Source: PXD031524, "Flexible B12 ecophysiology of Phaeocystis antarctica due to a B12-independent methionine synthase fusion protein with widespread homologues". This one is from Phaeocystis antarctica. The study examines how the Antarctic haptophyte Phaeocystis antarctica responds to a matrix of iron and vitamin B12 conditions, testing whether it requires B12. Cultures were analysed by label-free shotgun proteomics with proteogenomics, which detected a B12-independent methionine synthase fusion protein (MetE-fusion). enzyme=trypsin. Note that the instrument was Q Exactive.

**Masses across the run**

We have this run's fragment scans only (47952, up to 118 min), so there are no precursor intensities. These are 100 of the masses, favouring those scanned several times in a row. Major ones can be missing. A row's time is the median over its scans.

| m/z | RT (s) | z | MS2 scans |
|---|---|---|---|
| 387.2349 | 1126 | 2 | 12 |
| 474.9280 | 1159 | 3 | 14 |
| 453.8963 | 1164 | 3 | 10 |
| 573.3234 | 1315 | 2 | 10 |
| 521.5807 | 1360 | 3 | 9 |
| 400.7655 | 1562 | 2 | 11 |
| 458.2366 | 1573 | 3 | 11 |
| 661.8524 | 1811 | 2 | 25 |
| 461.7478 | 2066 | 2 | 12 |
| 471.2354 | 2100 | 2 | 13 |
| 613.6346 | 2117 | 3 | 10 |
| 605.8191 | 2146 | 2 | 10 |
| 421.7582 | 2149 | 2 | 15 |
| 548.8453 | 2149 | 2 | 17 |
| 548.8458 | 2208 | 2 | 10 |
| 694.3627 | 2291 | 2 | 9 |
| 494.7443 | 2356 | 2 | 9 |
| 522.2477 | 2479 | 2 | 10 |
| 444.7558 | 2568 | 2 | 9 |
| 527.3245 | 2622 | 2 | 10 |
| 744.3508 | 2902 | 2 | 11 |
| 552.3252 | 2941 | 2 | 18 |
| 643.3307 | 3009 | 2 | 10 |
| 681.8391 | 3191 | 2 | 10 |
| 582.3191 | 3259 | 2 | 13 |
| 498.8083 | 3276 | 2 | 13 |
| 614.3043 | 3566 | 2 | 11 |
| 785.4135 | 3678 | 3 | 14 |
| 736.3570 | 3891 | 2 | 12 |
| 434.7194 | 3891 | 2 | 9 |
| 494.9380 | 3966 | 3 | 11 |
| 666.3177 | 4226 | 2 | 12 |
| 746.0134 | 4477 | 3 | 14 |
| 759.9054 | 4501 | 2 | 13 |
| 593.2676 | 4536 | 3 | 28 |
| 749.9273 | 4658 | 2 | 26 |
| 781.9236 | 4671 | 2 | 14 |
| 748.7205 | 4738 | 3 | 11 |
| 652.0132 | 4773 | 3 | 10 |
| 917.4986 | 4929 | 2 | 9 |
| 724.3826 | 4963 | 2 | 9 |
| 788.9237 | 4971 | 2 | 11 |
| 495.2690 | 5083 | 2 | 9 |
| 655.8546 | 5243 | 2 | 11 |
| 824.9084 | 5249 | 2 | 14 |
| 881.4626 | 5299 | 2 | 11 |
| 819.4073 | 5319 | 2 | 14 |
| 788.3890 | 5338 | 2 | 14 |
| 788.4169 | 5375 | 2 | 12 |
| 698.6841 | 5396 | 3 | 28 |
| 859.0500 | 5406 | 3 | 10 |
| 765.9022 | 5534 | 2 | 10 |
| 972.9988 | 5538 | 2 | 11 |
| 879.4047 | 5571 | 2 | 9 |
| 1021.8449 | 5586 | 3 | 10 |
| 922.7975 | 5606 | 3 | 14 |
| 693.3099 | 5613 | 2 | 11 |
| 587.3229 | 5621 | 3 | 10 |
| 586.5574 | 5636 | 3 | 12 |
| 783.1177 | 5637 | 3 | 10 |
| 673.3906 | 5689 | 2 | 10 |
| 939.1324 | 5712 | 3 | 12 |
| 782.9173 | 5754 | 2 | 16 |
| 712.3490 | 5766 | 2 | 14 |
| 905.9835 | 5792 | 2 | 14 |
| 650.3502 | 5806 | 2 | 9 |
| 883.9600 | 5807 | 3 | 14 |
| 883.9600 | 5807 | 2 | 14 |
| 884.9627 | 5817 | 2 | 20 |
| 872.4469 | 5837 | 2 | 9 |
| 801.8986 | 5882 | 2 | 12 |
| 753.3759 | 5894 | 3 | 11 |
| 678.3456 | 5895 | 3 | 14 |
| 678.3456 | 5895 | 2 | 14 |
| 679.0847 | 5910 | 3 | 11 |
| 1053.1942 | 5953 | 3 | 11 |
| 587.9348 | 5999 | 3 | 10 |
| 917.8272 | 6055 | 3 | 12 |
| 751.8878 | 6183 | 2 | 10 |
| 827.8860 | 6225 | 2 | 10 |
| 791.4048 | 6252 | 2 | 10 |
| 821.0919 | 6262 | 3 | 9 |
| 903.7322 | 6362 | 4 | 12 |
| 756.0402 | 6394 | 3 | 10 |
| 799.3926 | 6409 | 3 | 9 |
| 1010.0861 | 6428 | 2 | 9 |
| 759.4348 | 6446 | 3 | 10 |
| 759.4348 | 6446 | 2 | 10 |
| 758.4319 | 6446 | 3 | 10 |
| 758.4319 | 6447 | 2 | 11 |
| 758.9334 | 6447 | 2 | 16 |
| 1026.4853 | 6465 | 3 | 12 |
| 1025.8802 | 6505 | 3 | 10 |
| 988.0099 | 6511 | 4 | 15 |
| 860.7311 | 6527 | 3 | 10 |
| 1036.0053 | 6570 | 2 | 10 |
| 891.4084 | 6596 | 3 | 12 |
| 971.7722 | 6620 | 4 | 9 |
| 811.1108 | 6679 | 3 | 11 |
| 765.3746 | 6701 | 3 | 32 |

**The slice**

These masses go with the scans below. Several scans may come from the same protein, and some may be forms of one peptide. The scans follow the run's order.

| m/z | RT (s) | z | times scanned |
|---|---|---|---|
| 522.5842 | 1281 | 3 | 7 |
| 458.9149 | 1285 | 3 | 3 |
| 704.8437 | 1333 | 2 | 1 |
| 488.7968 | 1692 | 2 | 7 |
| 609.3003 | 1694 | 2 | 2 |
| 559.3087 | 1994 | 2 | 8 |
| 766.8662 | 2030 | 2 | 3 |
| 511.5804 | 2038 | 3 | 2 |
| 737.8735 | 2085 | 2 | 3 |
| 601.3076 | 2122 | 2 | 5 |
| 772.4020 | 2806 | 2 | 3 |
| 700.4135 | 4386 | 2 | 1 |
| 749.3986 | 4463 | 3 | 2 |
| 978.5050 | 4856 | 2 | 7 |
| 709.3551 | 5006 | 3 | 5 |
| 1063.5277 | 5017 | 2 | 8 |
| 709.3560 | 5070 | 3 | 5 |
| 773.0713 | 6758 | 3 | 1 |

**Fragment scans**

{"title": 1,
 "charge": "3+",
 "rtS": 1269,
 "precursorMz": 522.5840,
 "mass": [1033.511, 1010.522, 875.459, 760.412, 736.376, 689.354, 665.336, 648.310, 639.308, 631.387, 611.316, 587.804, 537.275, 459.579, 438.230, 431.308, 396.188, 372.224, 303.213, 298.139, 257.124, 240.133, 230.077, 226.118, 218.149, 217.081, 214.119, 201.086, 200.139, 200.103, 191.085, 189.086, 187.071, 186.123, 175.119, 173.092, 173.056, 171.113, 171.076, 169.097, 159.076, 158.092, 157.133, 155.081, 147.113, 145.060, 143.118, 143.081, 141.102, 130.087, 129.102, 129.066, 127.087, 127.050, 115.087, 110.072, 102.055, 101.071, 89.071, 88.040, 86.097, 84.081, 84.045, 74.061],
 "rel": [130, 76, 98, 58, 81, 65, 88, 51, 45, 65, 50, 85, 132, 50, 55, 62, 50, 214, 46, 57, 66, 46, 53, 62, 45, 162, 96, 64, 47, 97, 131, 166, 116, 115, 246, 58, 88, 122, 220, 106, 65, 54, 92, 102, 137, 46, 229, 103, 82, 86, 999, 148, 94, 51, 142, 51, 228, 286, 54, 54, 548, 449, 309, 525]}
Rank 1: M(+15.99)AEGKPAEAQTNFR
Reliability: 0.90
Other possibilities: -
From: RRM domain-containing protein (PANT1444_LOCUS9692, A0A7S0EJT3)
What each peak is: 74.061: imm. T | 84.081: imm. K-NH3 | 84.045: imm. E-H2O | 101.071: imm. Q | 175.119: y1 | 102.055: imm. E | 537.275: y4 | 191.085: a2 | 1033.511: y9 | 155.081: b2-CH4SO | 665.336: y5 | 736.376: y6 | 158.092: y1-NH3 | 648.310: y5-NH3

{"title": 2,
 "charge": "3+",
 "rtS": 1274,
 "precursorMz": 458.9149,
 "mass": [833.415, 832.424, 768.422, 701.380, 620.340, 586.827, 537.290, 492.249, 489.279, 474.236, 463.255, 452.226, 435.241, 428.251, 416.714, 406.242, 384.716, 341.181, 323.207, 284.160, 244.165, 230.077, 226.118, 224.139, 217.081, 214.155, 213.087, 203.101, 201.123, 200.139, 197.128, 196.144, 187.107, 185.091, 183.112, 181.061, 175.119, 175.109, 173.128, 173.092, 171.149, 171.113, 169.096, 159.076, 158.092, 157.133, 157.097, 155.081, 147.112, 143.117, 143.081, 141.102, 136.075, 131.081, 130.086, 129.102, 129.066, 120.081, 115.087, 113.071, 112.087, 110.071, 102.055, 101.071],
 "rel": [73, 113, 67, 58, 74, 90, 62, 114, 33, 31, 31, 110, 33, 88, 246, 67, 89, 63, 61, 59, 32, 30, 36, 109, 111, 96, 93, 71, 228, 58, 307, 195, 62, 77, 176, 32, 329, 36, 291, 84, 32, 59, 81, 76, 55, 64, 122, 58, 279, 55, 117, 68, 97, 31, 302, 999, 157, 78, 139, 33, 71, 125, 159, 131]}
Rank 1: QIVTTPDKPTM(+15.99)K
Reliability: 0.90
Other possibilities: -
From: Aquaporin (PANT1444_LOCUS8404, A0A7S0HIL8)
What each peak is: 129.102: y1-H2O | 130.086: y1-NH3 | 147.112: y1 | 416.714: y7^2 | 101.071: a1 | 492.249: y4 | 832.424: y7 | 224.139: b2-H2O | 214.155: a2 | 384.716: y7-CH4SO^2 | 428.251: y4-CH4SO | 620.340: y5 | 768.422: y7-CH4SO | 341.181: internal-PDK | 323.207: b3-H2O | 474.236: y4-H2O

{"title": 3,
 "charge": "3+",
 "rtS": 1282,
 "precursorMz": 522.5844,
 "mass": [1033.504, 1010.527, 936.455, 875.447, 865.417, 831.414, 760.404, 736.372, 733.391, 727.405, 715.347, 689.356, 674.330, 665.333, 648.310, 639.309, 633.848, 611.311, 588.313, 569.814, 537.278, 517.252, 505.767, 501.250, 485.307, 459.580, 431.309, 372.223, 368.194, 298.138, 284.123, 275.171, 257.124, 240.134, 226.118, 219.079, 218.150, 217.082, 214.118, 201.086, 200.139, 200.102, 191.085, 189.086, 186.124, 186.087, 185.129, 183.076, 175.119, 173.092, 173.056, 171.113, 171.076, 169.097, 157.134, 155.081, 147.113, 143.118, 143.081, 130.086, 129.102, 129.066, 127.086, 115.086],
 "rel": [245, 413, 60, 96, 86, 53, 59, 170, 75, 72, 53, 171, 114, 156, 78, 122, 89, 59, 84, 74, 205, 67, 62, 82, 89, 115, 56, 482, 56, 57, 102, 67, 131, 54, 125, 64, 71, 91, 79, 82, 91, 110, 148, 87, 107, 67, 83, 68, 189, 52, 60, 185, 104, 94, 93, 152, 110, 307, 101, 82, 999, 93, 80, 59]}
Same precursor as scan 1 and at about the same time. The peaks in common include scan 1's y1, y4, y5, y6 and y9.
Rank 1: M(+15.99)AEGKPAEAQTNFR
Reliability: 0.99
Other possibilities: -
From: RRM domain-containing protein (PANT1444_LOCUS9692, A0A7S0EJT3)
What each peak is: 1033.504: y9 | 537.278: y4 | 175.119: y1 | 736.372: y6 | 665.333: y5 | 155.081: b2-CH4SO | 191.085: a2 | 674.330: y12^2 | 284.123: b3-CH4SO | 865.417: y7 | 501.250: parent-CH4SO^3 | 648.310: y5-NH3 | 517.252: y9^2 | 219.079: b2 | 936.455: y8

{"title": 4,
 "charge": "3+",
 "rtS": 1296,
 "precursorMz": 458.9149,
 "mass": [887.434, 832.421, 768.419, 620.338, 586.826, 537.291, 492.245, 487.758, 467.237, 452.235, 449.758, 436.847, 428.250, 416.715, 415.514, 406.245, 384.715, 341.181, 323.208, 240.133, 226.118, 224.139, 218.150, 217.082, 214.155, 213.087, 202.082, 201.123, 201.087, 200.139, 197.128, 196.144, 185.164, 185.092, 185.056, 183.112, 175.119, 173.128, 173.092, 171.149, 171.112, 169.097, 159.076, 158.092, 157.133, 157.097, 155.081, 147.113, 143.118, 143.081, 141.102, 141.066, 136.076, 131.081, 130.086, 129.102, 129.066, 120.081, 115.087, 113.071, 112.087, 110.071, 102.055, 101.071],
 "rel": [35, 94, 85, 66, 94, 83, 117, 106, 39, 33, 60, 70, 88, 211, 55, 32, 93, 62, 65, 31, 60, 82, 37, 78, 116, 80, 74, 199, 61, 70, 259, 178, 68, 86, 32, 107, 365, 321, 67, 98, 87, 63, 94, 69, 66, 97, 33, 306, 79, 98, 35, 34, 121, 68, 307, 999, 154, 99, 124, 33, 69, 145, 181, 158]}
Same precursor as scan 2 and at about the same time. Recurring here: scan 2's y1, y4, y5, y7 and y7^2.
Rank 1: QIVTTPDKPTM(+15.99)K
Reliability: 0.90
Other possibilities: -
From: Aquaporin (PANT1444_LOCUS8404, A0A7S0HIL8)
What each peak is: 129.102: y1-H2O | 130.086: y1-NH3 | 147.113: y1 | 416.715: y7^2 | 101.071: a1 | 492.245: y4 | 214.155: a2 | 832.421: y7 | 384.715: y7-CH4SO^2 | 428.250: y4-CH4SO | 768.419: y7-CH4SO | 224.139: b2-H2O | 620.338: y5 | 323.208: b3-H2O | 341.181: internal-PDK | 467.237: y8^2

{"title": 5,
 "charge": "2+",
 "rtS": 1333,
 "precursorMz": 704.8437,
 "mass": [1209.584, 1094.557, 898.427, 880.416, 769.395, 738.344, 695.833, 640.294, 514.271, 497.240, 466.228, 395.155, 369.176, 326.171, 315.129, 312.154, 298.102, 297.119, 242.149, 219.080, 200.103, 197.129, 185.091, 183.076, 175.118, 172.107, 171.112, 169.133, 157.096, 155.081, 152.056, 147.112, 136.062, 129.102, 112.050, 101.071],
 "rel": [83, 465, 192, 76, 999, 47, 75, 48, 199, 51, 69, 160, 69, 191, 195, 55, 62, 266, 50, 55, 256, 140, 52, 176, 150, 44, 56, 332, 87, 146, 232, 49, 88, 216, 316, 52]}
Rank 1: QADPVEPSAPQNR
Reliability: 0.99
Other possibilities: -
From: RRM domain-containing protein (PANT1444_LOCUS13246, A0A7S0EUZ8)
What each peak is: 769.395: y7 | 1094.557: y10 | 169.133: internal-PV-CO | 297.119: b3-H2O | 200.103: b2 | 514.271: y4 | 315.129: b3 | 898.427: y8 | 326.171: internal-PVE | 183.076: b2-NH3 | 395.155: b4-NH3 | 175.118: y1 | 197.129: internal-PV | 157.096: internal-PS-CO | 1209.584: y11 | 880.416: y8-H2O | 695.833: parent-H2O^2 | 298.102: b3-NH3 | 312.154: internal-DPV | 101.071: a1 | 185.091: internal-PS | 497.240: y4-NH3 | 640.294: b6 | 172.107: a2

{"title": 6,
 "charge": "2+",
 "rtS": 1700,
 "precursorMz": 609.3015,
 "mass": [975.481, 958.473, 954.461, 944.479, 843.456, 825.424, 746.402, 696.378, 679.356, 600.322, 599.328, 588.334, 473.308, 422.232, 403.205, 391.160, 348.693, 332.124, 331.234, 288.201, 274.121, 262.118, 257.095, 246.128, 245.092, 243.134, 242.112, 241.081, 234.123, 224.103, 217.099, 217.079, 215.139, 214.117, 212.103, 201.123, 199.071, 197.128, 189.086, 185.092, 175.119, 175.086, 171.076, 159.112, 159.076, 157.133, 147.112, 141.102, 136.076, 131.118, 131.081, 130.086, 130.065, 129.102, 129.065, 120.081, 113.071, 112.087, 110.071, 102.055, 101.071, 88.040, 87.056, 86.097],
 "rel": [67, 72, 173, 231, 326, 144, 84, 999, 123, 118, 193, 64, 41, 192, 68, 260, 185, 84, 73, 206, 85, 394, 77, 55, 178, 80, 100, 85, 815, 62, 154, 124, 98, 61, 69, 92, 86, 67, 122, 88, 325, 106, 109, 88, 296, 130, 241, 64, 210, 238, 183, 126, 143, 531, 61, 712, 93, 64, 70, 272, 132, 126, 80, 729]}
Rank 1: ASTDPSADAAALK
Reliability: 0.99
Other possibilities: -
From: Small ribosomal subunit protein uS10 domain-containing protein (PANT1444_LOCUS21160, A0A7S0I5H7)
What each peak is: 86.097: imm. L/I | 129.102: y1-H2O | 843.456: y9 | 159.076: b2 | 147.112: y1 | 422.232: y9^2 | 131.081: a2 | 130.086: y1-NH3 | 88.040: imm. D | 242.112: b3-H2O | 746.402: y8 | 331.234: y3 | 588.334: y6 | 214.117: internal-AAA | 473.308: y5

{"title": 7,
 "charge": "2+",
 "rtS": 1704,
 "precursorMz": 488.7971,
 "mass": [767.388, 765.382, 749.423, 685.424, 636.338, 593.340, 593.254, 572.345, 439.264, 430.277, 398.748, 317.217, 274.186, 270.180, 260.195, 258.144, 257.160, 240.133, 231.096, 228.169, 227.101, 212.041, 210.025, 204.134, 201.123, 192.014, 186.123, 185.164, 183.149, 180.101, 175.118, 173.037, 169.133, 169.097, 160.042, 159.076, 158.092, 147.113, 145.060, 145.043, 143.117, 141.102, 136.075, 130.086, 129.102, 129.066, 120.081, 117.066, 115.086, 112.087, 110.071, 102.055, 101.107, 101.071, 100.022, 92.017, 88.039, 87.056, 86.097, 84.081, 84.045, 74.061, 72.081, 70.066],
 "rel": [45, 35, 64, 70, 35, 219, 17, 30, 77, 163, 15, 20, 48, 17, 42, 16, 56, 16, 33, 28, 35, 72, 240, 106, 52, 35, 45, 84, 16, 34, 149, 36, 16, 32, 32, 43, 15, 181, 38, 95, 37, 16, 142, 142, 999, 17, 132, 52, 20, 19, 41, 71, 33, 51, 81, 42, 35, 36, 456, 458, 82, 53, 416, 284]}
Rank 1: VKLM(+15.99)TALGK
Reliability: 0.85
Other possibilities: another sequence or form (0.15)
From: Uncharacterized protein (PANT1444_LOCUS14350, A0A7S0EX36)
What each peak is: 129.102: y1-H2O | 84.081: imm. K-NH3 | 86.097: imm. L/I | 72.081: imm. V | 147.113: y1 | 130.086: y1-NH3 | 204.134: y2 | 439.264: y8^2 | 685.424: y7-CH4SO | 749.423: y7 | 74.061: imm. T | 186.123: y2-H2O | 636.338: y6 | 101.107: imm. K | 228.169: b2 | 317.217: y3

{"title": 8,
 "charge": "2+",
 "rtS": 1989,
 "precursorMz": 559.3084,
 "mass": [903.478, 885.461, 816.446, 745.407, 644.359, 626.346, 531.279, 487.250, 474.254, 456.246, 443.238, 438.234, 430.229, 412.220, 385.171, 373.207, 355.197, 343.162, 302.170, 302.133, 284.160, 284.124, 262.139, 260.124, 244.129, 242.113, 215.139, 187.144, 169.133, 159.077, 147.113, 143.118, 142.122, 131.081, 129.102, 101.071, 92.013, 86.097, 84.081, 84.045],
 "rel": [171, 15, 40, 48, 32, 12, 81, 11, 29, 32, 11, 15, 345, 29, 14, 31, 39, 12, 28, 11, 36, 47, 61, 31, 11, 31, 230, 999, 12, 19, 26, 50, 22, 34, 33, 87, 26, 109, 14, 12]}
Rank 1: TLSATLTPADK
Reliability: 0.99
Other possibilities: -
From: Uncharacterized protein (PANT1444_LOCUS14350, A0A7S0EX36)
What each peak is: 187.144: a2 | 430.229: y4 | 215.139: b2 | 903.478: y9 | 86.097: imm. L/I | 531.279: y5 | 262.139: y2 | 745.407: y7 | 284.124: internal-PAD | 816.446: y8 | 355.197: b4-H2O | 284.160: b3-H2O | 131.081: internal-SA-CO | 129.102: y1-H2O | 644.359: y6 | 456.246: b5-H2O | 260.124: internal-SAT | 242.113: internal-SAT-H2O | 373.207: b4 | 412.220: y4-H2O | 474.254: b5 | 302.170: b3 | 147.113: y1 | 159.077: internal-SA | 885.461: y9-H2O | 385.171: internal-TPAD | 84.081: imm. K-NH3 | 626.346: y6-H2O | 443.238: y9-H2O^2 | 244.129: y2-H2O

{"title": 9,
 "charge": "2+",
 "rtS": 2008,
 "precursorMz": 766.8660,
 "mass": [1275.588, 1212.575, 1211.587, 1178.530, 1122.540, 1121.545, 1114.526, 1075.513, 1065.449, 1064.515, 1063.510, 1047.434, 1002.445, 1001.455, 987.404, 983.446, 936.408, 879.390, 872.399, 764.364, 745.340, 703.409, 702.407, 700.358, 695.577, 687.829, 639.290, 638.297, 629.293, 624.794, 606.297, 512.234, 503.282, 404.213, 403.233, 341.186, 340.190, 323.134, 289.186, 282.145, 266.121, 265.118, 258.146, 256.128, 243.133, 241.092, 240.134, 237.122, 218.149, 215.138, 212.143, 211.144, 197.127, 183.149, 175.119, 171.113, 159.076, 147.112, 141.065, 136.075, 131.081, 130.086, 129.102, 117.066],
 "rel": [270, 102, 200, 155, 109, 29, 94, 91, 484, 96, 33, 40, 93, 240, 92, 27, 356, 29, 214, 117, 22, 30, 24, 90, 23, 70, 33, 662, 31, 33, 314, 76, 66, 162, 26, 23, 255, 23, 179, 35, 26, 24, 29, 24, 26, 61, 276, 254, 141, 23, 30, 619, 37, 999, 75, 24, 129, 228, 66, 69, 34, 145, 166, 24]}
Rank 1: ASVPLEGDNM(+15.99)VDAAK
Reliability: 0.99
Other possibilities: -
From: Uncharacterized protein (PANT1444_LOCUS14350, A0A7S0EX36)
What each peak is: 183.149: internal-PL-CO | 638.297: y12^2 | 211.144: internal-PL | 1065.449: y10 | 936.408: y9 | 606.297: y12-CH4SO^2 | 240.134: b3-H2O | 1275.588: y12 | 1001.455: y10-CH4SO | 147.112: y1 | 1211.587: y12-CH4SO | 289.186: y3 | 129.102: y1-H2O | 404.213: y4 | 1178.530: y11 | 130.086: y1-NH3 | 218.149: y2 | 159.076: b2 | 764.364: y7 | 700.358: y7-CH4SO | 512.234: internal-PLEGD | 687.829: y13^2 | 141.065: b2-H2O | 503.282: y5 | 1047.434: y10-H2O | 197.127: internal-VP | 131.081: a2 | 629.293: y12-H2O^2 | 879.390: y8 | 258.146: b3 | 243.133: internal-LE | 215.138: internal-LE-CO

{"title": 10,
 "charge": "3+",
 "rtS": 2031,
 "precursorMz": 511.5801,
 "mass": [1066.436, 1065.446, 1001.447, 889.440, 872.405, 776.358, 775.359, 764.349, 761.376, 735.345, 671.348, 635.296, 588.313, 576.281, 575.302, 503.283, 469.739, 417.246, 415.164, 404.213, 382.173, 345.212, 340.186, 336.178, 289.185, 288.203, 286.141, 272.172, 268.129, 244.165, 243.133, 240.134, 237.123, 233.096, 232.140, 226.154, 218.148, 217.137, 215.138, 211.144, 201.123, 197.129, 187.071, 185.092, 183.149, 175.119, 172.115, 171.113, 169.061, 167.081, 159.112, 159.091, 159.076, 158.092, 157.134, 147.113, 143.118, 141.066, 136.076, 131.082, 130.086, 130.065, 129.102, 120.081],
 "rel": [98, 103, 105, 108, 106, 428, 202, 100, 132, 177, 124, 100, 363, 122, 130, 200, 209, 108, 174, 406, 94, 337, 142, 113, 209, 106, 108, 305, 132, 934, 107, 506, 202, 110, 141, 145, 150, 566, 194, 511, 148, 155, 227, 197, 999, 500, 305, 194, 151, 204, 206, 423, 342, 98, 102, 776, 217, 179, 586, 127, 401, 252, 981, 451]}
Same neutral mass as scan 9, at another charge and at about the same time. Shared peaks include scan 9's b2, y1, y2, y3, y4, y5, y7 and y10.
Rank 1: ASVPLEGDNM(+15.99)VDAAK
Reliability: 0.99
Other possibilities: -
From: Uncharacterized protein (PANT1444_LOCUS14350, A0A7S0EX36)
What each peak is: 129.102: y1-H2O | 147.113: y1 | 240.134: b3-H2O | 404.213: y4 | 130.086: y1-NH3 | 159.076: b2 | 289.185: y3 | 503.283: y5 | 141.066: b2-H2O | 218.148: y2 | 201.123: y2-NH3 | 340.186: internal-PLE | 131.082: a2 | 286.141: internal-VDA | 872.405: y9-CH4SO | 1001.447: y10-CH4SO | 1065.446: y10 | 764.349: y7

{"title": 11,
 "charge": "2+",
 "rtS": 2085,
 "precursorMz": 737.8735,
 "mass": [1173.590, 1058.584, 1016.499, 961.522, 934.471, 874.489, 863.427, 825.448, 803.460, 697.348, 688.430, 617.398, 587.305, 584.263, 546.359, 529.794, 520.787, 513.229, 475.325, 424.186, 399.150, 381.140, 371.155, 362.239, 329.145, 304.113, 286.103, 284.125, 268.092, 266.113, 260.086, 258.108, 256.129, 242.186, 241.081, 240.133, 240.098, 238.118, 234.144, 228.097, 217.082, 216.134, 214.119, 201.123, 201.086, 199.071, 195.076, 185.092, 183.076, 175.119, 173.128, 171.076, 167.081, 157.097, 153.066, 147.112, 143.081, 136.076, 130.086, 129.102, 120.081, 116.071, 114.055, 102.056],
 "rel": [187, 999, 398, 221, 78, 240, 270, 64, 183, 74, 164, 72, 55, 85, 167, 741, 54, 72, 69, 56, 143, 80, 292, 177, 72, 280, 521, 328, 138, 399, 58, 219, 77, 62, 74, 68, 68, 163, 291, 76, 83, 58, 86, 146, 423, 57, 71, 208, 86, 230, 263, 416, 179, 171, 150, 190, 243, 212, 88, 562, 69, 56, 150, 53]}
Rank 1: (+42.01)-ASTDPSADAAALKSK
Reliability: 0.99
Other possibilities: -
From: Small ribosomal subunit protein uS10 domain-containing protein (PANT1444_LOCUS21160, A0A7S0I5H7)
What each peak is: 1058.584: y11 | 529.794: y11^2 | 129.102: y1-H2O | 286.103: internal-STD-H2O | 201.086: b2 | 284.125: b3-H2O | 371.155: internal-DPSA | 234.144: y2 | 304.113: internal-STD | 143.081: internal-AA | 874.489: y9 | 961.522: y10 | 258.108: internal-ADA | 185.092: internal-PS | 147.112: y1 | 1173.590: y12 | 803.460: y8 | 167.081: internal-PS-H2O | 362.239: y3 | 157.097: internal-PS-CO | 546.359: y5 | 688.430: y7 | 238.118: internal-PSA-H2O | 114.055: b1 | 399.150: b4-H2O | 130.086: y1-NH3 | 183.076: b2-H2O | 214.119: internal-AAA | 217.082: internal-TD | 256.129: internal-PSA | 329.145: internal-ADAA | 513.229: internal-PSADAA | 617.398: y6 | 475.325: y4 | 242.186: internal-LK | 216.134: y2-H2O | 199.071: internal-TD-H2O | 587.305: y12^2 | 520.787: y11-H2O^2

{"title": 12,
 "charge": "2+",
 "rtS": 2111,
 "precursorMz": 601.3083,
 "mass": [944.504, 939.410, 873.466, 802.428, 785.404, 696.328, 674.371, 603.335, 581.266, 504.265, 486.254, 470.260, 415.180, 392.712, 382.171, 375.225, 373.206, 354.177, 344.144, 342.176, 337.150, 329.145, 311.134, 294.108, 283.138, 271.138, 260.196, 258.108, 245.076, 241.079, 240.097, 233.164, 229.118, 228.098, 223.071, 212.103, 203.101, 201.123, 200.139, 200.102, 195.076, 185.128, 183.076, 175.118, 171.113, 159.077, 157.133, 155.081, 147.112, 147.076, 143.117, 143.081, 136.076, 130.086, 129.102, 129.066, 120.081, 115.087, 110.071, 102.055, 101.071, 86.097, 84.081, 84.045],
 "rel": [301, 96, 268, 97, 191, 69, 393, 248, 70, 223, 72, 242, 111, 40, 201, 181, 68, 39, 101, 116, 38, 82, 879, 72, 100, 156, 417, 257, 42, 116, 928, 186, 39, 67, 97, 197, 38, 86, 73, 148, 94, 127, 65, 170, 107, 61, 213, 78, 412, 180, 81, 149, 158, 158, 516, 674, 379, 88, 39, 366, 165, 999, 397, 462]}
Rank 1: EQAAQAVEDLK
Reliability: 0.99
Other possibilities: -
From: Proteasome activator PA28 C-terminal domain-containing protein (PANT1444_LOCUS1360, A0A7S0DXZ5)
What each peak is: 86.097: imm. L/I | 240.097: b2-H2O | 311.134: b3-H2O | 129.102: y1-H2O | 84.045: imm. E-H2O | 260.196: y2 | 147.112: y1 | 84.081: imm. K-NH3 | 674.371: y6 | 102.055: a1 | 944.504: y9 | 873.466: y8 | 258.108: b2 | 603.335: y5 | 504.265: y4 | 382.171: b4-H2O | 785.404: y7-NH3 | 375.225: y3 | 101.071: imm. Q | 130.086: y1-NH3 | 271.138: internal-QAA | 143.081: internal-AA | 200.102: internal-QA | 241.079: b2-NH3 | 342.176: internal-AAQA | 415.180: internal-AVED | 171.113: internal-AV | 344.144: internal-VED | 802.428: y7 | 115.087: internal-AA-CO | 201.123: internal-VE-CO | 329.145: b3 | 143.117: internal-AV-CO | 486.254: y4-H2O | 581.266: b6-H2O | 245.076: internal-ED | 392.712: y7-H2O^2 | 229.118: internal-VE

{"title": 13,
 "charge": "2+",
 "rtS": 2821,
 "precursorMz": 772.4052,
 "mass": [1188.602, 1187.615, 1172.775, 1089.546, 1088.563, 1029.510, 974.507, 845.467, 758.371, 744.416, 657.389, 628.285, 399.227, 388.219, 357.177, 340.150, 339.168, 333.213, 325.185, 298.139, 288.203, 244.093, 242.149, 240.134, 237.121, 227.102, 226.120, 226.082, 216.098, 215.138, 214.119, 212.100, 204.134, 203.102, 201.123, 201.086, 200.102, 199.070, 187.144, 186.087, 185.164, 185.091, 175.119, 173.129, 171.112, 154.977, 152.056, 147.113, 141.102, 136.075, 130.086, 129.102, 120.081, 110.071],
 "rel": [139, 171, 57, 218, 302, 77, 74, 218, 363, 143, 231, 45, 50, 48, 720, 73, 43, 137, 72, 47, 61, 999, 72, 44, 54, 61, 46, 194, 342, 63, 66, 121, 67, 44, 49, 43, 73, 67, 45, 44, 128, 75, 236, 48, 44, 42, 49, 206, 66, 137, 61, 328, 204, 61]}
Rank 1: NELVNETSPNLSVK
Reliability: 0.99
Other possibilities: -
From: DNA-directed RNA polymerase (rpoC2, G9FID0)
What each peak is: 244.093: b2 | 357.177: b3 | 216.098: a2 | 129.102: y1-H2O | 1088.563: y10 | 657.389: y6 | 845.467: y8 | 147.113: y1 | 226.082: b2-H2O | 1187.615: y11 | 744.416: y7 | 333.213: y3 | 212.100: internal-PN | 185.091: internal-SP | 974.507: y9 | 340.150: b3-NH3 | 325.185: internal-PNL | 214.119: internal-VN | 130.086: y1-NH3 | 201.123: internal-LS | 173.129: internal-LS-CO | 339.168: b3-H2O

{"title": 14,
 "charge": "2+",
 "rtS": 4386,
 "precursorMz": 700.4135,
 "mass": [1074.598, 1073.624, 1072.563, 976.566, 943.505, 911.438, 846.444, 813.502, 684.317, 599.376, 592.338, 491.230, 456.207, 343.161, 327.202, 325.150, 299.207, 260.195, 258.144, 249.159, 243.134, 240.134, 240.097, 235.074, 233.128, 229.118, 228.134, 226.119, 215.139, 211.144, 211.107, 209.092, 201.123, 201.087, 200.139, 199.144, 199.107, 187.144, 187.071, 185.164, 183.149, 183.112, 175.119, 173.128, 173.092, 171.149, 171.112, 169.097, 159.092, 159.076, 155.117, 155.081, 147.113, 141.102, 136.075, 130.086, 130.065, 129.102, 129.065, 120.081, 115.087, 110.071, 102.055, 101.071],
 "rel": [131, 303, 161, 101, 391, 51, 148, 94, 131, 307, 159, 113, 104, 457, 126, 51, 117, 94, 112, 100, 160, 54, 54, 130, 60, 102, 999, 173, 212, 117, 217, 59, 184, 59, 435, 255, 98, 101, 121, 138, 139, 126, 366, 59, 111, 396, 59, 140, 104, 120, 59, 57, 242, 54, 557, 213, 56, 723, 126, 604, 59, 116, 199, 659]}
Rank 1: VVQPYLTPLIEK
Reliability: 0.99
Other possibilities: -
From: DUF1279 domain-containing protein (PANT1444_LOCUS16872, A0A7S0F5K9)
What each peak is: 129.102: y1-H2O | 101.071: imm. Q | 136.075: imm. Y | 171.149: a2 | 599.376: y5 | 1073.624: y9 | 199.144: b2 | 147.113: y1 | 130.086: y1-NH3 | 102.055: imm. E | 592.338: y10-H2O^2 | 327.202: b3 | 299.207: a3 | 258.144: y2-H2O | 976.566: y8 | 813.502: y7

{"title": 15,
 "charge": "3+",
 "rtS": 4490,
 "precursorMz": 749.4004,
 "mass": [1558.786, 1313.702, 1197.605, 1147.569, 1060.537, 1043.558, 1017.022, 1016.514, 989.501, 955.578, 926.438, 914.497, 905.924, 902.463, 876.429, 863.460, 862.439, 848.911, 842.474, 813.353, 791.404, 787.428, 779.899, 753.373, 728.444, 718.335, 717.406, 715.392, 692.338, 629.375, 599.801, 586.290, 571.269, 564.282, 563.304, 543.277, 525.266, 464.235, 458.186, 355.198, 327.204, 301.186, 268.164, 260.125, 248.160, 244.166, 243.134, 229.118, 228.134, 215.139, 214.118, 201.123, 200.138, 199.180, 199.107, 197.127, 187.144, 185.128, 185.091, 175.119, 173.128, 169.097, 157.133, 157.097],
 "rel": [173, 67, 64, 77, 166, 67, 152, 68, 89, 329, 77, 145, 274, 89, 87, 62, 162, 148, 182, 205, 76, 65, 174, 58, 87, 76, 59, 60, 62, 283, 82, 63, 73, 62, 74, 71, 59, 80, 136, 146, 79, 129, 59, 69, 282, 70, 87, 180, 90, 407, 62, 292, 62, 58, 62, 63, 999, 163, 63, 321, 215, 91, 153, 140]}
Rank 1: TLSATLTPADKNLEVEVTDTK
Reliability: 0.90
Other possibilities: -
From: Uncharacterized protein (PANT1444_LOCUS14350, A0A7S0EX36)
What each peak is: 187.144: a2 | 215.139: b2 | 248.160: y2 | 779.899: y14^2 | 1558.786: y14 | 1017.022: y19^2 M+1 | 355.198: b4-H2O | 902.463: y8-H2O | 464.235: y4 | 1147.569: y10 | 791.404: y7 | 563.304: y5 | 260.125: internal-SAT | 1016.514: y19^2 | 197.127: b2-H2O | 692.338: y6

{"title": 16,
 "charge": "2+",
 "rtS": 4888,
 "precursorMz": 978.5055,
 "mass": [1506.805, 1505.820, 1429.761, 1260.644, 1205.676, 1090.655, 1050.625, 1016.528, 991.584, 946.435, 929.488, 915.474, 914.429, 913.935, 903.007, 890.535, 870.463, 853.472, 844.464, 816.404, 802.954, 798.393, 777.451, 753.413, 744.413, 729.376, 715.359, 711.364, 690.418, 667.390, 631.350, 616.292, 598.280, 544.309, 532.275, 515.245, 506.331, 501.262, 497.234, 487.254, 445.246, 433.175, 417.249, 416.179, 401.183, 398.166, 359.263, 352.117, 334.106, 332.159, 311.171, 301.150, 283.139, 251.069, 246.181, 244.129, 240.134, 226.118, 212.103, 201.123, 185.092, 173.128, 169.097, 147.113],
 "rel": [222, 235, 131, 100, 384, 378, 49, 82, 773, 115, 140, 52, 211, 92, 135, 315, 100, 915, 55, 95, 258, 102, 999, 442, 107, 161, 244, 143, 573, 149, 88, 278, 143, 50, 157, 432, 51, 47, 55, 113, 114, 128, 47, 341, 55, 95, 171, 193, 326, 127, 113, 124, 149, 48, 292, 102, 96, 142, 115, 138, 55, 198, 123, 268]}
Rank 1: C(+47.98)VTVGDKDVTISPSFLVK
Reliability: 0.90
Other possibilities: -
From: Uncharacterized protein (PANT1444_LOCUS14350, A0A7S0EX36)
What each peak is: 777.451: y7 | 853.472: y16^2 | 991.584: y9 | 690.418: y6 | 753.413: y14^2 | 1205.676: y11 | 1090.655: y10 | 416.179: internal-GDKD | 334.106: b3-H2O | 890.535: y8 | 246.181: y2 | 147.113: y1 | 802.954: y15^2 | 1505.820: y14 | 173.128: internal-VT-CO | 352.117: b3 | 359.263: y3 | 667.390: y12^2 | 201.123: internal-VT | 903.007: y17^2 | 433.175: b4-H2O | 332.159: internal-PSF | 301.150: internal-GDK | 445.246: internal-PSFL | 744.413: y14-H2O^2 | 244.129: internal-DK | 185.092: internal-SP | 844.464: y16-H2O^2 | 506.331: y4 | 544.309: internal-PSFLV | 251.069: b2

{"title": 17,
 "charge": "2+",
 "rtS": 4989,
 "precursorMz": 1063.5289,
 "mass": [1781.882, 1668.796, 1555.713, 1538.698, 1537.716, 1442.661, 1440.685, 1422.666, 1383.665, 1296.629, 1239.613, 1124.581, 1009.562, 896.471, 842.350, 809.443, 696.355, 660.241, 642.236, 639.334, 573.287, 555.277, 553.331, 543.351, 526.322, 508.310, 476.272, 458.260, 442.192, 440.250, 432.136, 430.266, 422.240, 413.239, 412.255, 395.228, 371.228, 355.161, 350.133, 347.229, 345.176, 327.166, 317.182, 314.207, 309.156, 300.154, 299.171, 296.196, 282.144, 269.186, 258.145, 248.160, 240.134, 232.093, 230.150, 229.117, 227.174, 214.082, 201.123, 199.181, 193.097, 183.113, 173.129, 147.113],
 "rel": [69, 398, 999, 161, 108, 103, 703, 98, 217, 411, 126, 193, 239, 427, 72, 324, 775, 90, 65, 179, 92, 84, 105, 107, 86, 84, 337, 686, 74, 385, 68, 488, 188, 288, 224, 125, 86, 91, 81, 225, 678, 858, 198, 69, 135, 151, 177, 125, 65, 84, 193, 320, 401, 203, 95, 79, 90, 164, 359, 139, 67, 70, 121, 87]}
Rank 1: LSGSLIDGSGDDLSLGYEVTK
Reliability: 0.99
Other possibilities: -
From: Uncharacterized protein (PANT1444_LOCUS14350, A0A7S0EX36)
What each peak is: 1555.713: y15 | 327.166: b4-H2O | 696.355: y6 | 1440.685: y14 | 458.260: b5 | 345.176: b4 | 430.266: a5 | 896.471: y8 | 1296.629: y12 | 240.134: b3-H2O | 1668.796: y16 | 440.250: b5-H2O | 201.123: b2 | 476.272: y4 | 809.443: y7 | 248.160: y2 | 1009.562: y9 | 347.229: y3 | 1383.665: y13 | 232.093: internal-SGS | 317.182: a4 | 1124.581: y10 | 258.145: b3 | 639.334: y5 | 214.082: internal-SGS-H2O | 1538.698: y15-NH3 | 199.181: internal-LI-CO | 1239.613: y11 | 296.196: internal-SLI-H2O | 173.129: a2 | 553.331: b6-H2O | 1422.666: y14-H2O | 230.150: a3 | 227.174: internal-LI | 147.113: y1 | 371.228: internal-GSLI | 350.133: internal-GYE | 229.117: internal-ID | 183.113: b2-H2O | 1781.882: y17 | 314.207: internal-SLI

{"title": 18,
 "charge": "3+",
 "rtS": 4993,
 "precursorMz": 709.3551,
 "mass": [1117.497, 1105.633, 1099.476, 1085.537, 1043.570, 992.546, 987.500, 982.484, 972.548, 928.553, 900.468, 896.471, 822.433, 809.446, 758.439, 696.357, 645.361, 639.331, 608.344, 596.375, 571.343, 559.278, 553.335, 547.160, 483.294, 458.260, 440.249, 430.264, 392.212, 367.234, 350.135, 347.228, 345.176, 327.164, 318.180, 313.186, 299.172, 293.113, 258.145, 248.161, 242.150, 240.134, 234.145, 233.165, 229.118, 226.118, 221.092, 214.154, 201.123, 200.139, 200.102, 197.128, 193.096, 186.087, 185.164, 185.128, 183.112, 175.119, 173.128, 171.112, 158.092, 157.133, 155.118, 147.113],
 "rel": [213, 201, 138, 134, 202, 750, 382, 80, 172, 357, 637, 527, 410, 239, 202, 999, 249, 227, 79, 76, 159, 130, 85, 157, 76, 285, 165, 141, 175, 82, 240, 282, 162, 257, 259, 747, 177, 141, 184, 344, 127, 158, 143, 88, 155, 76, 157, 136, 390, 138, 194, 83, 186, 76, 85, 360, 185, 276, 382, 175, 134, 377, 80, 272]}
The same neutral mass as scan 17, at another charge and at about the same time. The peaks in common include that scan's b5, y1, y2, y3, y5, y6, y7 and y8.
Rank 1: LSGSLIDGSGDDLSLGYEVTK
Reliability: 0.99
Other possibilities: -
From: Uncharacterized protein (PANT1444_LOCUS14350, A0A7S0EX36)
What each peak is: 696.357: y6 | 896.471: y8 | 201.123: b2 | 173.128: a2 | 248.161: y2 | 458.260: b5 | 347.228: y3 | 147.113: y1 | 327.164: b4-H2O | 350.135: internal-GYE | 809.446: y7 | 639.331: y5 | 1117.497: b12 | 193.096: internal-GY-CO | 183.112: b2-H2O | 258.145: b3 | 171.112: internal-LG | 440.249: b5-H2O | 345.176: b4 | 571.343: b6 | 240.134: b3-H2O | 221.092: internal-GY | 229.118: internal-ID | 293.113: internal-YE | 430.264: a5 | 1099.476: b12-H2O | 553.335: b6-H2O

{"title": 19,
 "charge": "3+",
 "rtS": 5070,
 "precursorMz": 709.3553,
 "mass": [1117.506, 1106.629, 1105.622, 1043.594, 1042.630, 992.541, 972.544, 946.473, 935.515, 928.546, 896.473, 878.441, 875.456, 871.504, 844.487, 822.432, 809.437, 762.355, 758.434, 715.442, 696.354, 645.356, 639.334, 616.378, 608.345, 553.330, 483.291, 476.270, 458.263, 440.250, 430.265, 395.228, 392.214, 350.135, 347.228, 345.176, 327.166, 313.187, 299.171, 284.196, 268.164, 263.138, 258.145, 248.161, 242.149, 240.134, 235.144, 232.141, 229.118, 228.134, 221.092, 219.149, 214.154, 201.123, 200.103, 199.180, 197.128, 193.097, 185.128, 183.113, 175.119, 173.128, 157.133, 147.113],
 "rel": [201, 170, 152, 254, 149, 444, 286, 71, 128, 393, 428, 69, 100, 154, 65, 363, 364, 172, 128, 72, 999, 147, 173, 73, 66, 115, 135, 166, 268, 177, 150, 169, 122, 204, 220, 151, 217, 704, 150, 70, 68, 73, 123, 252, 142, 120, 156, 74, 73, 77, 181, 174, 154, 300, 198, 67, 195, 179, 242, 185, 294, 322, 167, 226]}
The same precursor as scan 18. Shared peaks include that scan's b12, y1, y2, y3, y5, y6, y7 and y8.
Rank 1: LSGSLIDGSGDDLSLGYEVTK
Reliability: 0.99
Other possibilities: -
From: Uncharacterized protein (PANT1444_LOCUS14350, A0A7S0EX36)
What each peak is: 696.354: y6 | 992.541: y9-NH3 | 896.473: y8 | 809.437: y7 | 173.128: a2 | 201.123: b2 | 458.263: b5 | 248.161: y2 | 147.113: y1 | 347.228: y3 | 327.166: b4-H2O | 350.135: internal-GYE | 1117.506: b12 | 183.113: b2-H2O | 221.092: internal-GY | 193.097: internal-GY-CO | 440.250: b5-H2O | 639.334: y5 | 476.270: y4 | 345.176: b4 | 430.265: a5 | 258.145: b3 | 240.134: b3-H2O | 553.330: b6-H2O | 229.118: internal-ID

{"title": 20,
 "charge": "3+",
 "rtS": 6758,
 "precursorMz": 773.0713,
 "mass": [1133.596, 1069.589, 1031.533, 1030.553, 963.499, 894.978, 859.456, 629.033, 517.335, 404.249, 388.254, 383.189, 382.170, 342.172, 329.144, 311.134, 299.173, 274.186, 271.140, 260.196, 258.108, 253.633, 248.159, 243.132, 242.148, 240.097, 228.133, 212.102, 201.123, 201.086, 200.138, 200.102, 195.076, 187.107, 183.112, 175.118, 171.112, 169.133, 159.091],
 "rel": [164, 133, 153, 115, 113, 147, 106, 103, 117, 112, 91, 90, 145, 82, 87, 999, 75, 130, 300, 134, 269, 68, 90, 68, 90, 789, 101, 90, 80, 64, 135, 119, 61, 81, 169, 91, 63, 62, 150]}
Rank 1: EQAAQAVEDLKAVEM(+15.99)WLQIK with an M+1 precursor
Reliability: 0.75
Other possibilities: EQAAQAVEDLKAVEMW(+15.99)LQIK with an M+1 precursor (0.10)
Same sequence; the site is what is uncertain.
From: Proteasome activator PA28 C-terminal domain-containing protein (PANT1444_LOCUS1360, A0A7S0DXZ5)
What each peak is (first sequence): 311.134: b3-H2O | 240.097: b2-H2O | 271.140: internal-QAA | 258.108: b2 | 1133.596: y9 | 159.091: imm. W | 894.978: y15^2 | 382.170: b4-H2O | 200.138: internal-KA | 260.196: y2 | 200.102: internal-QA | 963.499: y7 | 859.456: y14^2 | 388.254: y3 | 242.148: internal-LQ | 329.144: b3 | 299.173: internal-QAV | 171.112: internal-AV

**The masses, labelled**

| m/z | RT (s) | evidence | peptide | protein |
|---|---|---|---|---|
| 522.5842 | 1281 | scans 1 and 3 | M(+15.99)AEGKPAEAQTNFR | RRM domain-containing protein (A0A7S0EJT3) |
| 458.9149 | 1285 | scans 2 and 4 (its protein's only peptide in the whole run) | QIVTTPDKPTM(+15.99)K | Aquaporin (A0A7S0HIL8) (rests on one peptide) |
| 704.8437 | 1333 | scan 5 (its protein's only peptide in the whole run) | QADPVEPSAPQNR | RRM domain-containing protein (A0A7S0EUZ8) (rests on one peptide) |
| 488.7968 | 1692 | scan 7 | VKLM(+15.99)TALGK | Uncharacterized protein (A0A7S0EX36) |
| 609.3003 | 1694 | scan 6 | ASTDPSADAAALK | Small ribosomal subunit protein uS10 domain-containing protein (A0A7S0I5H7) |
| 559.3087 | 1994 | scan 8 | TLSATLTPADK | Uncharacterized protein (A0A7S0EX36) |
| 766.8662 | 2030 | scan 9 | ASVPLEGDNM(+15.99)VDAAK | Uncharacterized protein (A0A7S0EX36) |
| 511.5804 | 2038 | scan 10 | ASVPLEGDNM(+15.99)VDAAK | Uncharacterized protein (A0A7S0EX36) |
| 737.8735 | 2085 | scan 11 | (+42.01)-ASTDPSADAAALKSK | Small ribosomal subunit protein uS10 domain-containing protein (A0A7S0I5H7) |
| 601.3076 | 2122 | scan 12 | EQAAQAVEDLK | Proteasome activator PA28 C-terminal domain-containing protein (A0A7S0DXZ5) |
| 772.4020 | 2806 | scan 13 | NELVNETSPNLSVK | rpoC2 |
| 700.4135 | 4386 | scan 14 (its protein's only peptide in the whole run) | VVQPYLTPLIEK | DUF1279 domain-containing protein (A0A7S0F5K9) (rests on one peptide) |
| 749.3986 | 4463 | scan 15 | TLSATLTPADKNLEVEVTDTK | Uncharacterized protein (A0A7S0EX36) |
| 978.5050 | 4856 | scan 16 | C(+47.98)VTVGDKDVTISPSFLVK | Uncharacterized protein (A0A7S0EX36) |
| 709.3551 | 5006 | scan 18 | LSGSLIDGSGDDLSLGYEVTK | Uncharacterized protein (A0A7S0EX36) |
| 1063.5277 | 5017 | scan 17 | LSGSLIDGSGDDLSLGYEVTK | Uncharacterized protein (A0A7S0EX36) |
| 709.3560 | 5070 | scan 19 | LSGSLIDGSGDDLSLGYEVTK | Uncharacterized protein (A0A7S0EX36) |
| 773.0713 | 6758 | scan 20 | EQAAQAVEDLKAVEM(+15.99)WLQIK with an M+1 precursor (site uncertain) | Proteasome activator PA28 C-terminal domain-containing protein (A0A7S0DXZ5) |

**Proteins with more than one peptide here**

- Scans 6 and 11: 2 peptides of Small ribosomal subunit protein uS10 domain-containing protein (PANT1444_LOCUS21160, A0A7S0I5H7). These scans cover residues 2-16 of its 130 residues.
- Scans 7, 8, 9, 10, 15, 16, 17, 18 and 19: 6 peptides of Uncharacterized protein (PANT1444_LOCUS14350, A0A7S0EX36). These scans cover residues 86-106, 145-162, 168-176, 206-226 and 237-251 of its 260 residues.
- Scans 12 and 20: 2 peptides of Proteasome activator PA28 C-terminal domain-containing protein (PANT1444_LOCUS1360, A0A7S0DXZ5). These scans cover residues 83-102 of its 115 residues.